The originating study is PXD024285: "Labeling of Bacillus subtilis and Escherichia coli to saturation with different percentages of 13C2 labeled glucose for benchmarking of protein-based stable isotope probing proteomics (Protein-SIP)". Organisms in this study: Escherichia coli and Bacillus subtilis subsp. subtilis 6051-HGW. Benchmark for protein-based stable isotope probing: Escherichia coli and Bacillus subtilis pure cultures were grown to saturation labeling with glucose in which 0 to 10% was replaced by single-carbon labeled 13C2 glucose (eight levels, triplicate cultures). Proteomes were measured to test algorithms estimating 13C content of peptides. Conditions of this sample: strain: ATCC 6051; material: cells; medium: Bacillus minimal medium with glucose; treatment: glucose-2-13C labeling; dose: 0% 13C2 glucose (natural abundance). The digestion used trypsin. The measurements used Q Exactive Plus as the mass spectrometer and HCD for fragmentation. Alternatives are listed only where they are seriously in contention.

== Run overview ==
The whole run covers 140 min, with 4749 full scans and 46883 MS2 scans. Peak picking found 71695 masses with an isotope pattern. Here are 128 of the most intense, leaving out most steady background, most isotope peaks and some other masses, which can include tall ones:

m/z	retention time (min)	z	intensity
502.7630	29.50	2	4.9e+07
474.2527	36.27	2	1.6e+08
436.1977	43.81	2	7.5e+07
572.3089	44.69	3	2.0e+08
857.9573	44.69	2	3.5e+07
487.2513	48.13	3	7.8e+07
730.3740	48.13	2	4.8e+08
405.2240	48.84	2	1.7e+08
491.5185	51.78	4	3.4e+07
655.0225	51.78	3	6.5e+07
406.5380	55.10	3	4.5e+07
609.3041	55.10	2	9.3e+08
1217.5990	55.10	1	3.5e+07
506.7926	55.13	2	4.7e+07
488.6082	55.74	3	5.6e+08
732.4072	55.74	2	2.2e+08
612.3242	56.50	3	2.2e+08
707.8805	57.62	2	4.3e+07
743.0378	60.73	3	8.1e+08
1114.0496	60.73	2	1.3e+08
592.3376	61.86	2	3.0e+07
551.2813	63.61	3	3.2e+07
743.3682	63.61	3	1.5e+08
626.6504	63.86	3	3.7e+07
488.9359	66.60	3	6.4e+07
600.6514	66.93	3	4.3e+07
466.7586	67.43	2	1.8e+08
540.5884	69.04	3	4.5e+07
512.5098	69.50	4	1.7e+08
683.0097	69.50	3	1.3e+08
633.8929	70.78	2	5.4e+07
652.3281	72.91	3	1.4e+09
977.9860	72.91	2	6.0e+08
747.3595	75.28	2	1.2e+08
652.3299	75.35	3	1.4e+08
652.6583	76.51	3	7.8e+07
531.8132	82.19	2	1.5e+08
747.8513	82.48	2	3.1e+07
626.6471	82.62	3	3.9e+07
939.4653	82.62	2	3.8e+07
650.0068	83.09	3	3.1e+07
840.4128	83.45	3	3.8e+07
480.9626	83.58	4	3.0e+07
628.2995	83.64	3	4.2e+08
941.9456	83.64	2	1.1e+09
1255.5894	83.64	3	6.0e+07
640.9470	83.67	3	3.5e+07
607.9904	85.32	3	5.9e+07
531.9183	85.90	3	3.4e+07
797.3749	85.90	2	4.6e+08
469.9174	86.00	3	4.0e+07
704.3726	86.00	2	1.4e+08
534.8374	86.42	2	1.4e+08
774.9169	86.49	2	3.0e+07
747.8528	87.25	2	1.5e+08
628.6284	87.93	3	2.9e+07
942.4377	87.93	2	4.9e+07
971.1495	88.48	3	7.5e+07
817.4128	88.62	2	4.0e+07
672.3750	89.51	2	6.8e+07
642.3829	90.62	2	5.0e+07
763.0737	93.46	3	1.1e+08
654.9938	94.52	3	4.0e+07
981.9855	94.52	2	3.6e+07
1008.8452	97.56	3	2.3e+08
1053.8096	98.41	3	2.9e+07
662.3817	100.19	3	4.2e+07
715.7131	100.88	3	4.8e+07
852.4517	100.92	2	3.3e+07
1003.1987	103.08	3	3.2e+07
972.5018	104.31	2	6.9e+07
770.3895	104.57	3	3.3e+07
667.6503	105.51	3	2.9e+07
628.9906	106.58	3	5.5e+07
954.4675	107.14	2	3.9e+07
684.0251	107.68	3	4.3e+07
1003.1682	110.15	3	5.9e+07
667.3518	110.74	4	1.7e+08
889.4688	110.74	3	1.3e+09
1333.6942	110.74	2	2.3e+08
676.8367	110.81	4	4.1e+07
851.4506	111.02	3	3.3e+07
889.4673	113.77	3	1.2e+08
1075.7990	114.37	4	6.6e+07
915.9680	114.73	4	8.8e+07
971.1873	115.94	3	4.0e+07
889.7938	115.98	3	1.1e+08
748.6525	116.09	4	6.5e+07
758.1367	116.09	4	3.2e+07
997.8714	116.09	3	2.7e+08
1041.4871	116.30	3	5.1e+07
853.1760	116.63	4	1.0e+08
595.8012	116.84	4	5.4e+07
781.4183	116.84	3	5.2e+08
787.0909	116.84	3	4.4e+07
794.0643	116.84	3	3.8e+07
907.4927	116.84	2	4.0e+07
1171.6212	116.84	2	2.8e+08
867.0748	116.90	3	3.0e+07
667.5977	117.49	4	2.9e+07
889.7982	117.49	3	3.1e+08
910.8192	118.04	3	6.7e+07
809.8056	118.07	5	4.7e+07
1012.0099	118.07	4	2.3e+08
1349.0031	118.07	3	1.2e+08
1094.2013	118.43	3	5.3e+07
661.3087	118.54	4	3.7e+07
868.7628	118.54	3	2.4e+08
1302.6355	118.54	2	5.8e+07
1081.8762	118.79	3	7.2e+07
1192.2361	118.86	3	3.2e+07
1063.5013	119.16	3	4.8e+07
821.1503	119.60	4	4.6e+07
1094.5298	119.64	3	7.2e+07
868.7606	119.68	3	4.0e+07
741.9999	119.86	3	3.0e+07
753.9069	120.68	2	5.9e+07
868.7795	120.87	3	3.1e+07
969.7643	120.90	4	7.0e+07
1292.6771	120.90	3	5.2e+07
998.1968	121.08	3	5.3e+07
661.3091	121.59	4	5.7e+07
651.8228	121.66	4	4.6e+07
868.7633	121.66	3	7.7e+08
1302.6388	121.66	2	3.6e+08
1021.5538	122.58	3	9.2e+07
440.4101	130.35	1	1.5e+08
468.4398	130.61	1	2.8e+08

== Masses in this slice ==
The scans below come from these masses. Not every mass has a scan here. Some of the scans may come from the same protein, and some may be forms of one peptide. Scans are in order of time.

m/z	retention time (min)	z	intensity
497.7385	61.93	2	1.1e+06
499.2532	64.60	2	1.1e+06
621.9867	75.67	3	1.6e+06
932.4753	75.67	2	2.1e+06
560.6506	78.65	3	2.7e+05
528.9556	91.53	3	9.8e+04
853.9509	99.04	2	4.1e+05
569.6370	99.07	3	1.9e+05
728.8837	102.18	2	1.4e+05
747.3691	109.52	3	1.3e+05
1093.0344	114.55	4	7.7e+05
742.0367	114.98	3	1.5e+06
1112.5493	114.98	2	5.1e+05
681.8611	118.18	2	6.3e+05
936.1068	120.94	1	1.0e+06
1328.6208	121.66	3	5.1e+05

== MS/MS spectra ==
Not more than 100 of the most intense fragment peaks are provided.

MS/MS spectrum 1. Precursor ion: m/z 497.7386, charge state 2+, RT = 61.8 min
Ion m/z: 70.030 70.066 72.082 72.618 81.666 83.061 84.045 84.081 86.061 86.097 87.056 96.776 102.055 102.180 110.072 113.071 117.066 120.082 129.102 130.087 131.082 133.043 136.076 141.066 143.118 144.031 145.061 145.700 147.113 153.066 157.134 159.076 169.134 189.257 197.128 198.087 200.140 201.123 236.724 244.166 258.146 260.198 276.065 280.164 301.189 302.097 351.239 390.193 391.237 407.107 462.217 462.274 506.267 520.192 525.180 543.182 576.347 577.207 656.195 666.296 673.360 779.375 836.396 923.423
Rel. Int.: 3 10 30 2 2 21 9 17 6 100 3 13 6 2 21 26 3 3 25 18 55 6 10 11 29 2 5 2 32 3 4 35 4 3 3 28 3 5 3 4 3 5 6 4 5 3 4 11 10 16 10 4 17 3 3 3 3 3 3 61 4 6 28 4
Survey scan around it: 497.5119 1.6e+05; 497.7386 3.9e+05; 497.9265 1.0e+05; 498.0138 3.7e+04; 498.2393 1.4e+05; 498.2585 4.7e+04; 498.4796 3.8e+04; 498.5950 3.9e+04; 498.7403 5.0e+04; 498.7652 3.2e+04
Peak identities: 147.113 (y1) | 260.198 (y2) | 391.237 (y3) | 506.267 (y4) | 666.296 (y5) | 779.375 (y6) | 390.193 (y6++) | 836.396 (y7) | 923.423 (y8) | 462.217 (y8++) | 159.076 (b2) | 129.102 (y1-H2O) | 130.087 (y1-NH3) | 141.066 (b2-H2O) | 198.087 (b3-H2O) | 131.082 (a2) | 117.066 (internal SG-CO) | 145.061 (internal SG) | 258.146 (internal SGL) | 276.065 (internal C[Carbamidomethyl]D) | 407.107 (internal C[Carbamidomethyl]DM) | 520.192 (internal LC[Carbamidomethyl]DM) | 84.081 (immonium K-NH3) | 86.097 (immonium L/I) | 133.043 (immonium C(cam))
Best candidate: ASGLC[Carbamidomethyl]DMIK, probability 0.99
Protein: Thiazole synthase (thiG, O31618)

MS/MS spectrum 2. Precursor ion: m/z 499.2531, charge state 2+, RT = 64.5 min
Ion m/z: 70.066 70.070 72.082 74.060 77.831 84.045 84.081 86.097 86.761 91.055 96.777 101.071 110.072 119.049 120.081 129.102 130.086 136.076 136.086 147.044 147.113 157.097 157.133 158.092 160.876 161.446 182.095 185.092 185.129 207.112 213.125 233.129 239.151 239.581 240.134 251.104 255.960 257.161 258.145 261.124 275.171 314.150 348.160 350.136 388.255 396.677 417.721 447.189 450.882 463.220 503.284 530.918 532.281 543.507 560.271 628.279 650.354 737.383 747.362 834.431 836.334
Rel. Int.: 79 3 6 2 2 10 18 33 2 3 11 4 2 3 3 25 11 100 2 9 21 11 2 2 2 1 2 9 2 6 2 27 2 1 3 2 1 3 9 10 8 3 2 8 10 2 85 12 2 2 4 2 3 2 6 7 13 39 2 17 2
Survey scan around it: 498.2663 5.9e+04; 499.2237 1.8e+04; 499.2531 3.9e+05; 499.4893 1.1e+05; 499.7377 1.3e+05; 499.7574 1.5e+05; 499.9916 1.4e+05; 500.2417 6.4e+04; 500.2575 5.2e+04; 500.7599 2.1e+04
Peak identities: 147.113 (y1) | 275.171 (y2) | 388.255 (y3) | 503.284 (y4) | 650.354 (y5) | 737.383 (y6) | 834.431 (y7) | 417.721 (y7++) | 261.124 (b2) | 348.160 (b3) | 129.102 (y1-H2O) | 130.086 (y1-NH3) | 257.161 (y2-H2O) | 258.145 (y2-NH3) | 233.129 (a2) | 157.097 (internal PS-CO) | 185.092 (internal PS) | 350.136 (internal SFD) | 447.189 (internal PSFD) | 463.220 (internal SFDI) | 560.271 (internal PSFDI) | 70.066 (immonium P) | 84.045 (immonium Q-NH3) | 84.081 (immonium K-NH3) | 86.097 (immonium L/I) | 101.071 (immonium Q) | 120.081 (immonium F) | 136.076 (immonium Y)
Best candidate: YPSFDIQK, probability 0.99
Protein: Thiazole synthase (thiG, O31618)

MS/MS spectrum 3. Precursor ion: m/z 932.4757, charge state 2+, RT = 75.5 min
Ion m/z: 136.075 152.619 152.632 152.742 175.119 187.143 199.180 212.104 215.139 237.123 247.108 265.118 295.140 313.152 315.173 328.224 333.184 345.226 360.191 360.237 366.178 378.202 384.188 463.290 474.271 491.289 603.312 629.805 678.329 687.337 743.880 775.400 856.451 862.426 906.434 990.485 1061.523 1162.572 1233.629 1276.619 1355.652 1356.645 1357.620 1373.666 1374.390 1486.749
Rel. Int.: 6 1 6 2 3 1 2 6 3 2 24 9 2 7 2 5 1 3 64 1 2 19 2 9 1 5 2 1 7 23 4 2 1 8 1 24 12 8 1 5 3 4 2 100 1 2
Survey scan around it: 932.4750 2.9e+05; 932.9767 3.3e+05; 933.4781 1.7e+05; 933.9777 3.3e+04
Peak identities: 175.119 (y1) | 345.226 (y3) | 474.271 (y4) | 603.312 (y5) | 775.400 (y7) | 862.426 (y8) | 990.485 (y10) | 1061.523 (y11) | 1162.572 (y12) | 1276.619 (y13) | 1373.666 (y14) | 687.337 (y14++) | 1486.749 (y15) | 743.880 (y15++) | 265.118 (b2) | 378.202 (b3) | 491.289 (b4) | 629.805 (y13-H2O++) | 1355.652 (y14-H2O) | 1356.645 (y14-NH3) | 678.329 (y14-H2O++) | 247.108 (b2-H2O) | 360.191 (b3-H2O) | 856.451 (b8-H2O) | 237.123 (a2) | 463.290 (a4) | 187.143 (internal TL-CO) | 212.104 (internal PN) | 215.139 (internal TL) | 295.140 (internal PNT-H2O) | 313.152 (internal PNT) | 328.224 (internal TLL) | 384.188 (internal PNTA) | 136.075 (immonium Y)
Best candidate: YTLLPNTAGASTAEEAVR, probability 0.99
Protein: Thiazole synthase (thiG, O31618)

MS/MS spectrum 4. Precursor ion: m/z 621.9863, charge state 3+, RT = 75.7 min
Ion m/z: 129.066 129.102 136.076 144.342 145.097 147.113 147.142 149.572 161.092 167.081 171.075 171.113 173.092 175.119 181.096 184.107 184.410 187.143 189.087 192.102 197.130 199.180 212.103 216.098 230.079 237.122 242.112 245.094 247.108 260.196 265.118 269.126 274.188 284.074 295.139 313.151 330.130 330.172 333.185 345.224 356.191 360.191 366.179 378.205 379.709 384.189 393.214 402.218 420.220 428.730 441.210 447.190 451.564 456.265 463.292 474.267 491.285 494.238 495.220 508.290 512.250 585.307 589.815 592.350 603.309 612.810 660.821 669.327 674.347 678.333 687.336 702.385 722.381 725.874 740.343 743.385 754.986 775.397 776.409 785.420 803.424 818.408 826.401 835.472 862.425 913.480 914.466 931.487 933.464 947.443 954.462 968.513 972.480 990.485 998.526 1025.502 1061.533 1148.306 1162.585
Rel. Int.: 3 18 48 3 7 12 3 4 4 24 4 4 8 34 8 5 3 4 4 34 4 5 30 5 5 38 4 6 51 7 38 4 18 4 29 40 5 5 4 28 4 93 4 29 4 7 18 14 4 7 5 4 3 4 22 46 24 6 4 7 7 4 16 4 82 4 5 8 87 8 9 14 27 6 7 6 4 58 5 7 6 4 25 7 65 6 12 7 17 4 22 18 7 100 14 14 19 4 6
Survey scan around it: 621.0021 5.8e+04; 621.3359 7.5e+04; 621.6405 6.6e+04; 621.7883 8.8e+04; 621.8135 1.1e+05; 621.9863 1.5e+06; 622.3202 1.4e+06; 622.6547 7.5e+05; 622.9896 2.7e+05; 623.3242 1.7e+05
Same neutral mass as scan 3, at another charge and at about the same time. Shared peaks include scan 3's y3, y4, y5, y7, y8, y10, y11 and y14++.
Peak identities: 175.119 (y1) | 274.188 (y2) | 345.224 (y3) | 474.267 (y4) | 603.309 (y5) | 674.347 (y6) | 775.397 (y7) | 862.425 (y8) | 933.464 (y9) | 990.485 (y10) | 1061.533 (y11) | 687.336 (y14++) | 265.118 (b2) | 378.205 (b3) | 491.285 (b4) | 702.385 (b6) | 803.424 (b7) | 931.487 (b9) | 585.307 (y5-H2O) | 972.480 (y10-H2O) | 678.333 (y14-H2O++) | 247.108 (b2-H2O) | 360.191 (b3-H2O) | 785.420 (b7-H2O) | 913.480 (b9-H2O) | 914.466 (b9-NH3) | 237.122 (a2) | 463.292 (a4) | 129.066 (internal AG) | 145.097 (internal TA-CO) | 161.092 (internal ST-CO) | 171.075 (internal ST-H2O) | 171.113 (internal AV) | 173.092 (internal TA) | 184.107 (internal PN-CO) | 189.087 (internal ST) | 212.103 (internal PN) | 216.098 (internal NT) | 295.139 (internal PNT-H2O) | 313.151 (internal PNT) | 330.130 (internal AEE) | 384.189 (internal PNTA) | 441.210 (internal PNTAG) | 512.250 (internal PNTAGA) | 136.076 (immonium Y)
Best candidate: YTLLPNTAGASTAEEAVR, probability 0.99
Protein: Thiazole synthase (thiG, O31618)
Probably co-isolated: M[Oxidation]PYIVDVYAR, charge 2, m/z 621.81; its peaks: 245.094 (b2) | 508.290 (y4) | 722.381 (y6) | 835.472 (y7) | 998.526 (y8)

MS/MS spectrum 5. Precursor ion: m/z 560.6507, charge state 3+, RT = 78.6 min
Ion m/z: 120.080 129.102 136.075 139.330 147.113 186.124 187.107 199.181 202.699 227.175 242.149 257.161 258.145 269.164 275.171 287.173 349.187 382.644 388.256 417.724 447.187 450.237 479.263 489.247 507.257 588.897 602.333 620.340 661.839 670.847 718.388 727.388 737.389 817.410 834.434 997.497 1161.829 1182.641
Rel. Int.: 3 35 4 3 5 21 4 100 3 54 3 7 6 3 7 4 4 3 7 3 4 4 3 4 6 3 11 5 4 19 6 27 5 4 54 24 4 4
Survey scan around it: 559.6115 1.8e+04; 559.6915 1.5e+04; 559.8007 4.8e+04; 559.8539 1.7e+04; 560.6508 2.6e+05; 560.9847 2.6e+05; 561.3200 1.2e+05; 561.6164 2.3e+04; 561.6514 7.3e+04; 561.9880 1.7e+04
Compared with scan 2, the neutral mass is about 682.44 Da heavier. Shared peaks include that scan's y1, y2, y3, y6, y7 and y7++.
Peak identities: 147.113 (y1) | 275.171 (y2) | 388.256 (y3) | 737.389 (y6) | 834.434 (y7) | 417.724 (y7++) | 997.497 (y8) | 670.847 (y12++) | 727.388 (y13++) | 227.175 (b2) | 129.102 (y1-H2O) | 257.161 (y2-H2O) | 258.145 (y2-NH3) | 817.410 (y7-NH3) | 661.839 (y12-H2O++) | 718.388 (y13-H2O++) | 199.181 (a2) | 186.124 (internal GK) | 242.149 (internal IQ) | 287.173 (internal TGK) | 349.187 (internal GKY) | 447.187 (internal PSFD) | 450.237 (internal TGKY) | 120.080 (immonium F) | 136.075 (immonium Y)
Best candidate: LLLGTGKYPSFDIQK, probability 0.99
Protein: Thiazole synthase (thiG, O31618)

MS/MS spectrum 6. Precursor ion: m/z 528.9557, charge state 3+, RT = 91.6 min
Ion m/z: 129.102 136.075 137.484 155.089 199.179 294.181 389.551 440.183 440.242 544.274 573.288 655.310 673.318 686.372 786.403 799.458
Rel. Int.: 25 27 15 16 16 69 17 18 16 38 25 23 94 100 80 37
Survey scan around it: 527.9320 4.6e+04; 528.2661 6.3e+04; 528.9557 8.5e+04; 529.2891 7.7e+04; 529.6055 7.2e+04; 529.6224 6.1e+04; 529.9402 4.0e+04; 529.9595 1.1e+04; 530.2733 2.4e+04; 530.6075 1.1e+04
Peak identities: 294.181 (y2) | 544.274 (y4) | 673.318 (y5) | 786.403 (y6) | 573.288 (b5) | 686.372 (b6) | 799.458 (b7) | 129.102 (y1-H2O) | 655.310 (y5-H2O) | 136.075 (immonium Y)
Best candidate: KLSDELLIESYFK, probability 0.99
Protein: Sporulation inhibitor sda (sda, Q7WY62)

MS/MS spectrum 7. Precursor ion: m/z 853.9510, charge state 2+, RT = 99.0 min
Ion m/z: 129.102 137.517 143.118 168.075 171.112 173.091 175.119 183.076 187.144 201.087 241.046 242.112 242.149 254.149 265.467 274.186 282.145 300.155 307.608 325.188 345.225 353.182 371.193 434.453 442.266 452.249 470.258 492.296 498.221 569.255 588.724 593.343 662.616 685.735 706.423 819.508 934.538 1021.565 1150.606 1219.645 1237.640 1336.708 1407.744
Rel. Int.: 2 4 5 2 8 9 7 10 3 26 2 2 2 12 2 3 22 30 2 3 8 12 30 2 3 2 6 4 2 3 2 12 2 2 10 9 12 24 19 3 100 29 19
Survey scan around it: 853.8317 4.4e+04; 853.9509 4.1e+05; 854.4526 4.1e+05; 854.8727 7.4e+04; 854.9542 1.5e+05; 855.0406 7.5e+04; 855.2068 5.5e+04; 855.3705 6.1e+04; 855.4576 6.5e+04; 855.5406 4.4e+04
Peak identities: 175.119 (y1) | 274.186 (y2) | 345.225 (y3) | 492.296 (y4) | 593.343 (y5) | 706.423 (y6) | 819.508 (y7) | 934.538 (y8) | 1021.565 (y9) | 1150.606 (y10) | 1237.640 (y11) | 1336.708 (y12) | 1407.744 (y13) | 201.087 (b2) | 300.155 (b3) | 371.193 (b4) | 470.258 (b5) | 183.076 (b2-H2O) | 282.145 (b3-H2O) | 353.182 (b4-H2O) | 452.249 (b5-H2O) | 173.091 (a2) | 442.266 (a5) | 143.118 (internal AV-CO) | 171.112 (internal AV) | 242.149 (internal AVA)
Best candidate: EAVAVSESDILTFAVR, probability 0.99
Protein: Thiazole synthase (thiG, O31618)

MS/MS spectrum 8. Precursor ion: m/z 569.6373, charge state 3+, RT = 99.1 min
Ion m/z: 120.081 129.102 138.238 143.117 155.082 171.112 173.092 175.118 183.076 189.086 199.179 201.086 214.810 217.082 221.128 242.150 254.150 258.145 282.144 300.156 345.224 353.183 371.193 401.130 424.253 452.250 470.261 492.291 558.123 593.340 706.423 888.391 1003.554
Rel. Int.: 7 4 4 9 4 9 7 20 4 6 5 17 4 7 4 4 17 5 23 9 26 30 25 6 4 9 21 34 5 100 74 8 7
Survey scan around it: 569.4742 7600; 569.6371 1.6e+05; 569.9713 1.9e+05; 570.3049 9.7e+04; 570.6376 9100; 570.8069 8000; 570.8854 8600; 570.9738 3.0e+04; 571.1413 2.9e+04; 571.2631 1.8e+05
Same neutral mass as scan 7, in a different charge state and at about the same time. Recurring here: that scan's b3, b4, b5, y1, y3, y4, y5 and y6.
Peak identities: 175.118 (y1) | 345.224 (y3) | 492.291 (y4) | 593.340 (y5) | 706.423 (y6) | 201.086 (b2) | 300.156 (b3) | 371.193 (b4) | 470.261 (b5) | 888.391 (b9) | 1003.554 (y9-H2O) | 183.076 (b2-H2O) | 282.144 (b3-H2O) | 353.183 (b4-H2O) | 452.250 (b5-H2O) | 173.092 (a2) | 143.117 (internal AV-CO) | 171.112 (internal AV) | 189.086 (internal SE-CO) | 217.082 (internal SE) | 242.150 (internal AVA) | 258.145 (internal AVS) | 120.081 (immonium F)
Best candidate: EAVAVSESDILTFAVR, probability 0.99
Protein: Thiazole synthase (thiG, O31618)

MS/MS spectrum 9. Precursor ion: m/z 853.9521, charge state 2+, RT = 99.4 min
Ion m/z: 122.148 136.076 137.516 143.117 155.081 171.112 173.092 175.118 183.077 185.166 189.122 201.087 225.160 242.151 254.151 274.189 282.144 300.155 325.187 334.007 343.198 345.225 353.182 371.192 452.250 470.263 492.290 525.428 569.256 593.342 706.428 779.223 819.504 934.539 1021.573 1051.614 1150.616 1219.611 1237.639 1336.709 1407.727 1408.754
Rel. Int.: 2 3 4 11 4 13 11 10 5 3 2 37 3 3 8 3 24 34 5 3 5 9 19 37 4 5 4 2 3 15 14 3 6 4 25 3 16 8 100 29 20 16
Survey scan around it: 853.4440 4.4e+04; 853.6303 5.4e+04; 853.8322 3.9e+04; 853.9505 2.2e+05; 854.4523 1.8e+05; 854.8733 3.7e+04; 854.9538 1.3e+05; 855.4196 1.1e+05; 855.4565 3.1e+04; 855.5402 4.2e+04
Same neutral mass as scan 8, in a different charge state and at about the same time. The peaks in common include scan 8's b3, b4, b5, y1, y3, y4, y5 and y6.
Peak identities: 175.118 (y1) | 274.189 (y2) | 345.225 (y3) | 492.290 (y4) | 593.342 (y5) | 706.428 (y6) | 819.504 (y7) | 934.539 (y8) | 1021.573 (y9) | 1150.616 (y10) | 1237.639 (y11) | 1336.709 (y12) | 1407.727 (y13) | 201.087 (b2) | 300.155 (b3) | 371.192 (b4) | 470.263 (b5) | 1219.611 (y11-H2O) | 183.077 (b2-H2O) | 282.144 (b3-H2O) | 353.182 (b4-H2O) | 452.250 (b5-H2O) | 173.092 (a2) | 343.198 (a4) | 143.117 (internal AV-CO) | 171.112 (internal AV) | 242.151 (internal AVA)
Best candidate: EAVAVSESDILTFAVR, probability 0.99
Protein: Thiazole synthase (thiG, O31618)

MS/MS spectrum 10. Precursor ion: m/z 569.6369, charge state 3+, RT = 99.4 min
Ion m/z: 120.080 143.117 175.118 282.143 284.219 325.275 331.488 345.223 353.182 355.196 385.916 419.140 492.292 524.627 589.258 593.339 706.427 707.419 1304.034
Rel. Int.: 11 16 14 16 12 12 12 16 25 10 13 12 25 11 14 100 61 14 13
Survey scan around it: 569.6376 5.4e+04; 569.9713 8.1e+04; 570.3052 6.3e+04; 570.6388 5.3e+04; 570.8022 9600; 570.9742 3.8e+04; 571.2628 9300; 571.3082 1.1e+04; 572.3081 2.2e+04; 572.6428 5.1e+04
Same neutral mass as scan 9, in a different charge state and at about the same time. The peaks in common include scan 9's y1, y3, y4, y5 and y6.
Peak identities: 175.118 (y1) | 345.223 (y3) | 492.292 (y4) | 593.339 (y5) | 706.427 (y6) | 282.143 (b3-H2O) | 353.182 (b4-H2O) | 419.140 (internal SESD) | 120.080 (immonium F)
Best candidate: EAVAVSESDILTFAVR, probability 0.90
Protein: Thiazole synthase (thiG, O31618)

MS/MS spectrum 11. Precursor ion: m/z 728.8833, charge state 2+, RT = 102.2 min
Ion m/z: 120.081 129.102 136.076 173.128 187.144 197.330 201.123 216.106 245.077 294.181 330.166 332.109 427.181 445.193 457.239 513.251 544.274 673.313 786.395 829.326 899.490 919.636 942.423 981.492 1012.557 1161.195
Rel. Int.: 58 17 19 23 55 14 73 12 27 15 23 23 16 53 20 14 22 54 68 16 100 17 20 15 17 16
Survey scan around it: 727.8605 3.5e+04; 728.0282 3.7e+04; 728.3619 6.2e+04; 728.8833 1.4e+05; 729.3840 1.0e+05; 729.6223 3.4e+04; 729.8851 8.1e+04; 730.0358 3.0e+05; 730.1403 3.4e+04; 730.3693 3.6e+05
Compared with scan 6, this peptide measures about 128.09 Da lighter. Recurring here: scan 6's y2, y4, y5 and y6. Shifted by that mass: that scan's b5 to 445.193 (b4 here).
Peak identities: 294.181 (y2) | 457.239 (y3) | 544.274 (y4) | 673.313 (y5) | 786.395 (y6) | 899.490 (y7) | 1012.557 (y8) | 201.123 (b2) | 445.193 (b4) | 129.102 (y1-H2O) | 427.181 (b4-H2O) | 173.128 (a2) | 245.077 (internal DE) | 330.166 (internal IES) | 332.109 (internal SDE) | 120.081 (immonium F) | 136.076 (immonium Y)
Best candidate: LSDELLIESYFK, probability 0.99
Protein: Sporulation inhibitor sda (sda, Q7WY62)

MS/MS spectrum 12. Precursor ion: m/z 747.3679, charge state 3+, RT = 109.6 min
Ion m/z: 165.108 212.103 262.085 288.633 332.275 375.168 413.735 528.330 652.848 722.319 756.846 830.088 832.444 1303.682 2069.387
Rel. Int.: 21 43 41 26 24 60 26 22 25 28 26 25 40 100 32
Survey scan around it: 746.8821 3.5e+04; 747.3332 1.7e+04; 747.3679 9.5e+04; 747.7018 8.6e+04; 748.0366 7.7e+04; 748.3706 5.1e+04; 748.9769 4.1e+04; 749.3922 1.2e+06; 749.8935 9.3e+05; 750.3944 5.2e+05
Peak identities: 832.444 (y7) | 1303.682 (y11) | 262.085 (b2) | 375.168 (b3) | 722.319 (b6) | 212.103 (internal PN)
Best candidate: M[Oxidation]NIFEASQPNFLEQLDLSK, probability 0.90
Protein: Thiazole synthase (thiG, O31618)

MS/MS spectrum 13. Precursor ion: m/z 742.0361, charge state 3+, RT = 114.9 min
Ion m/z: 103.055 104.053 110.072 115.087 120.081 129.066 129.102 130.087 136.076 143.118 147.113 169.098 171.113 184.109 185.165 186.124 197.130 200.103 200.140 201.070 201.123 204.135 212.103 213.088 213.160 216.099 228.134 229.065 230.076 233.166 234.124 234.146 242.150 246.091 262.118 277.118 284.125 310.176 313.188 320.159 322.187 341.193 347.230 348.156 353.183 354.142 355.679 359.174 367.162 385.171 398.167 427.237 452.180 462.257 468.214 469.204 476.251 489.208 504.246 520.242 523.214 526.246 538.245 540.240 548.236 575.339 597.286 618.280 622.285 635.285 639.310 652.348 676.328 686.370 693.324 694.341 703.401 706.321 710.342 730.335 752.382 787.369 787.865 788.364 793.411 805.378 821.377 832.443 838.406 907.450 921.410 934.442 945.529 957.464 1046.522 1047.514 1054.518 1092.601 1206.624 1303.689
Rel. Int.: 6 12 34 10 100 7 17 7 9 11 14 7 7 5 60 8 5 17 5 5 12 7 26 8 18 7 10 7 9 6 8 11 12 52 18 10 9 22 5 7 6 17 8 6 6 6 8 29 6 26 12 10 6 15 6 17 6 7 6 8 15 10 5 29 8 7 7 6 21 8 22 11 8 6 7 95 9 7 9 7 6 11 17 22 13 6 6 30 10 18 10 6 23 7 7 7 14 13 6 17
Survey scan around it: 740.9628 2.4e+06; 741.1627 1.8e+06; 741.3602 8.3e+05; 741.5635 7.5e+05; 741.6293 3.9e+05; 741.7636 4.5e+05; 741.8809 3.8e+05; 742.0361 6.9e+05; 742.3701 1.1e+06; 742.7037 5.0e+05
Compared with scan 12, this peptide measures about 16.00 Da lighter. The peaks in common include scan 12's y7 and y11. Moved by the same mass: that scan's b2 to 246.091, b3 to 359.174, b6 to 706.321.
Peak identities: 147.113 (y1) | 234.146 (y2) | 347.230 (y3) | 462.257 (y4) | 575.339 (y5) | 703.401 (y6) | 832.443 (y7) | 945.529 (y8) | 1092.601 (y9) | 1206.624 (y10) | 1303.689 (y11) | 652.348 (y11++) | 246.091 (b2) | 359.174 (b3) | 635.285 (b5) | 706.321 (b6) | 921.410 (b8) | 129.102 (y1-H2O) | 130.087 (y1-NH3) | 686.370 (y6-NH3) | 229.065 (b2-NH3) | 348.156 (internal FEA) | 504.246 (internal NIFE) | 104.053 (immonium M) | 120.081 (immonium F)
Best candidate: MNIFEASQPNFLEQLDLSK, probability 0.99
Protein: Thiazole synthase (thiG, O31618)

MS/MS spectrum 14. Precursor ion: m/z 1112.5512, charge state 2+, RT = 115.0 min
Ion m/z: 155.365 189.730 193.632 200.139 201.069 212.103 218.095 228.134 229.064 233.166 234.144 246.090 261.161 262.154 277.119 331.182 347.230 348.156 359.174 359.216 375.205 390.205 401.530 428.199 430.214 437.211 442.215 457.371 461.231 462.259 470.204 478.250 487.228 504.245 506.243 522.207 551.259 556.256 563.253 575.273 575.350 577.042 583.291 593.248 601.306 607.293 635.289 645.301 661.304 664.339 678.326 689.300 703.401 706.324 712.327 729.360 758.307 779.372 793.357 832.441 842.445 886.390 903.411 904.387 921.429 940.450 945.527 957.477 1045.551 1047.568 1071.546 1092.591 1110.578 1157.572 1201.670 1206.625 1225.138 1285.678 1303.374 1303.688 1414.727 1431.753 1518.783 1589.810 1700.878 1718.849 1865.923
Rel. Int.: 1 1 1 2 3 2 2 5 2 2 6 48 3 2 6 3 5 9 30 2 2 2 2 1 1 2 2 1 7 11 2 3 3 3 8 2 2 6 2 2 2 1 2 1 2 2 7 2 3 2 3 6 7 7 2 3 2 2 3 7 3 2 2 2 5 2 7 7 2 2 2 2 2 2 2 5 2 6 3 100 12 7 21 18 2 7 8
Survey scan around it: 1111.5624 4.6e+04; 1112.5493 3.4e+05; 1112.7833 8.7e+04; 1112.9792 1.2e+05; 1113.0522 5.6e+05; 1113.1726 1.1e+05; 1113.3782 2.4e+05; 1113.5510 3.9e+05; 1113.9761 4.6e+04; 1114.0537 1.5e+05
The same neutral mass as scan 13, in a different charge state and at about the same time. Recurring here: scan 13's y4, y5, y6, y7, y8, y9, y10 and y11.
Peak identities: 234.144 (y2) | 347.230 (y3) | 462.259 (y4) | 575.350 (y5) | 703.401 (y6) | 832.441 (y7) | 945.527 (y8) | 1092.591 (y9) | 1206.625 (y10) | 1303.688 (y11) | 1431.753 (y12) | 1518.783 (y13) | 1589.810 (y14) | 1718.849 (y15) | 1865.923 (y16) | 246.090 (b2) | 359.174 (b3) | 506.243 (b4) | 635.289 (b5) | 706.324 (b6) | 793.357 (b7) | 921.429 (b8) | 1285.678 (y11-H2O) | 1414.727 (y12-NH3) | 229.064 (b2-NH3) | 689.300 (b6-NH3) | 903.411 (b8-H2O) | 904.387 (b8-NH3) | 218.095 (a2) | 331.182 (a3) | 478.250 (a4) | 607.293 (a5) | 678.326 (a6) | 200.139 (internal NI-CO) | 212.103 (internal PN) | 228.134 (internal NI) | 233.166 (internal IF-CO) | 261.161 (internal IF) | 277.119 (internal FE) | 348.156 (internal FEA) | 375.205 (internal NIF) | 390.205 (internal IFE) | 487.228 (internal QPNF) | 504.245 (internal NIFE) | 729.360 (internal PNFLEQ)
Best candidate: MNIFEASQPNFLEQLDLSK, probability 0.99
Protein: Thiazole synthase (thiG, O31618)

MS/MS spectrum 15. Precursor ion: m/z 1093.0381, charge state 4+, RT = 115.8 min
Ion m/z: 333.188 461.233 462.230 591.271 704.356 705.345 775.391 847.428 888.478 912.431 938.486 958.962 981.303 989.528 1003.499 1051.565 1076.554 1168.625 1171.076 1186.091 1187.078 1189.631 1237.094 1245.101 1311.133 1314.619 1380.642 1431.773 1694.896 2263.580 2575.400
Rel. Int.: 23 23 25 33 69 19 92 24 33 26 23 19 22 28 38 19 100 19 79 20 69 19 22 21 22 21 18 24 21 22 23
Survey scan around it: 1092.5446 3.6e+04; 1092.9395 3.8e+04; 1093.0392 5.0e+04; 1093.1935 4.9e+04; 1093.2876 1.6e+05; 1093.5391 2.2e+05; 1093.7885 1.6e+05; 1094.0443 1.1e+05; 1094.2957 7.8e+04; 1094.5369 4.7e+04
Peak identities: none made
Best candidate: none found

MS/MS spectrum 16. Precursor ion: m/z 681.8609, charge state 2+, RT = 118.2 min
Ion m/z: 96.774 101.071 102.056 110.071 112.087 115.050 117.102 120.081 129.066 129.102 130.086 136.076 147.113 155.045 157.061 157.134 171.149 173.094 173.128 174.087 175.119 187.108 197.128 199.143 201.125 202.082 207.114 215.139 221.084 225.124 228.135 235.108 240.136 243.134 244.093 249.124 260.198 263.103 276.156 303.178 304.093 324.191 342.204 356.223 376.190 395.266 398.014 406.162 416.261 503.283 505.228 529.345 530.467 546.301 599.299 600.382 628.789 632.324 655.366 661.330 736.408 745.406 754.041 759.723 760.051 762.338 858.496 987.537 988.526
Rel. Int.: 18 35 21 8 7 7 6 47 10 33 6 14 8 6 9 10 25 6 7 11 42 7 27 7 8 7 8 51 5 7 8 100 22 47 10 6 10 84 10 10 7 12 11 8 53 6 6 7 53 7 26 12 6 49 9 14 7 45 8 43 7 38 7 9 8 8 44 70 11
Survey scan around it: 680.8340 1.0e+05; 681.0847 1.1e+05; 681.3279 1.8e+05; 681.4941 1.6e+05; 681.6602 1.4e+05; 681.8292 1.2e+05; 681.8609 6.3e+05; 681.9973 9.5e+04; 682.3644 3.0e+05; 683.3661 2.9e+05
Peak identities: 147.113 (y1) | 260.198 (y2) | 503.283 (y4) | 632.324 (y5) | 745.406 (y6) | 858.496 (y7) | 987.537 (y8) | 263.103 (b2) | 376.190 (b3) | 505.228 (b4) | 129.102 (y1-H2O) | 130.086 (y1-NH3) | 235.108 (a2) | 102.056 (immonium E) | 120.081 (immonium F)
Best candidate: DFIELIENEIK, probability 0.99
Protein: Sporulation inhibitor sda (sda, Q7WY62)

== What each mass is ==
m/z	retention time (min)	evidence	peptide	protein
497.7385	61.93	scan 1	ASGLC[Carbamidomethyl]DMIK	thiG
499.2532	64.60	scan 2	YPSFDIQK	thiG
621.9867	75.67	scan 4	YTLLPNTAGASTAEEAVR	thiG
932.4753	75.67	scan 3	YTLLPNTAGASTAEEAVR	thiG
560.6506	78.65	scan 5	LLLGTGKYPSFDIQK	thiG
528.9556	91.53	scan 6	KLSDELLIESYFK	sda
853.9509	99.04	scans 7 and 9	EAVAVSESDILTFAVR	thiG
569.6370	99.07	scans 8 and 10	EAVAVSESDILTFAVR	thiG
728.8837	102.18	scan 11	LSDELLIESYFK	sda
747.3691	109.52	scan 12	M[Oxidation]NIFEASQPNFLEQLDLSK	thiG
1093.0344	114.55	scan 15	unlabelled	-
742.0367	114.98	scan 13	MNIFEASQPNFLEQLDLSK	thiG
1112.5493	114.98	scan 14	MNIFEASQPNFLEQLDLSK	thiG
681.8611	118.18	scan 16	DFIELIENEIK	sda
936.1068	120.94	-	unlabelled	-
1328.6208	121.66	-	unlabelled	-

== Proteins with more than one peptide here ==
- Scans 1, 2, 3, 4, 5, 7, 8, 9, 10, 12, 13 and 14: 6 peptides of Thiazole synthase (thiG, O31618). These scans cover residues 15-45, 47-83 and 90-98 of its 256 residues.
- Scans 6, 11 and 16: 3 peptides of Sporulation inhibitor sda (sda, Q7WY62). These scans cover residues 9-21 and 30-40 of its 52 residues.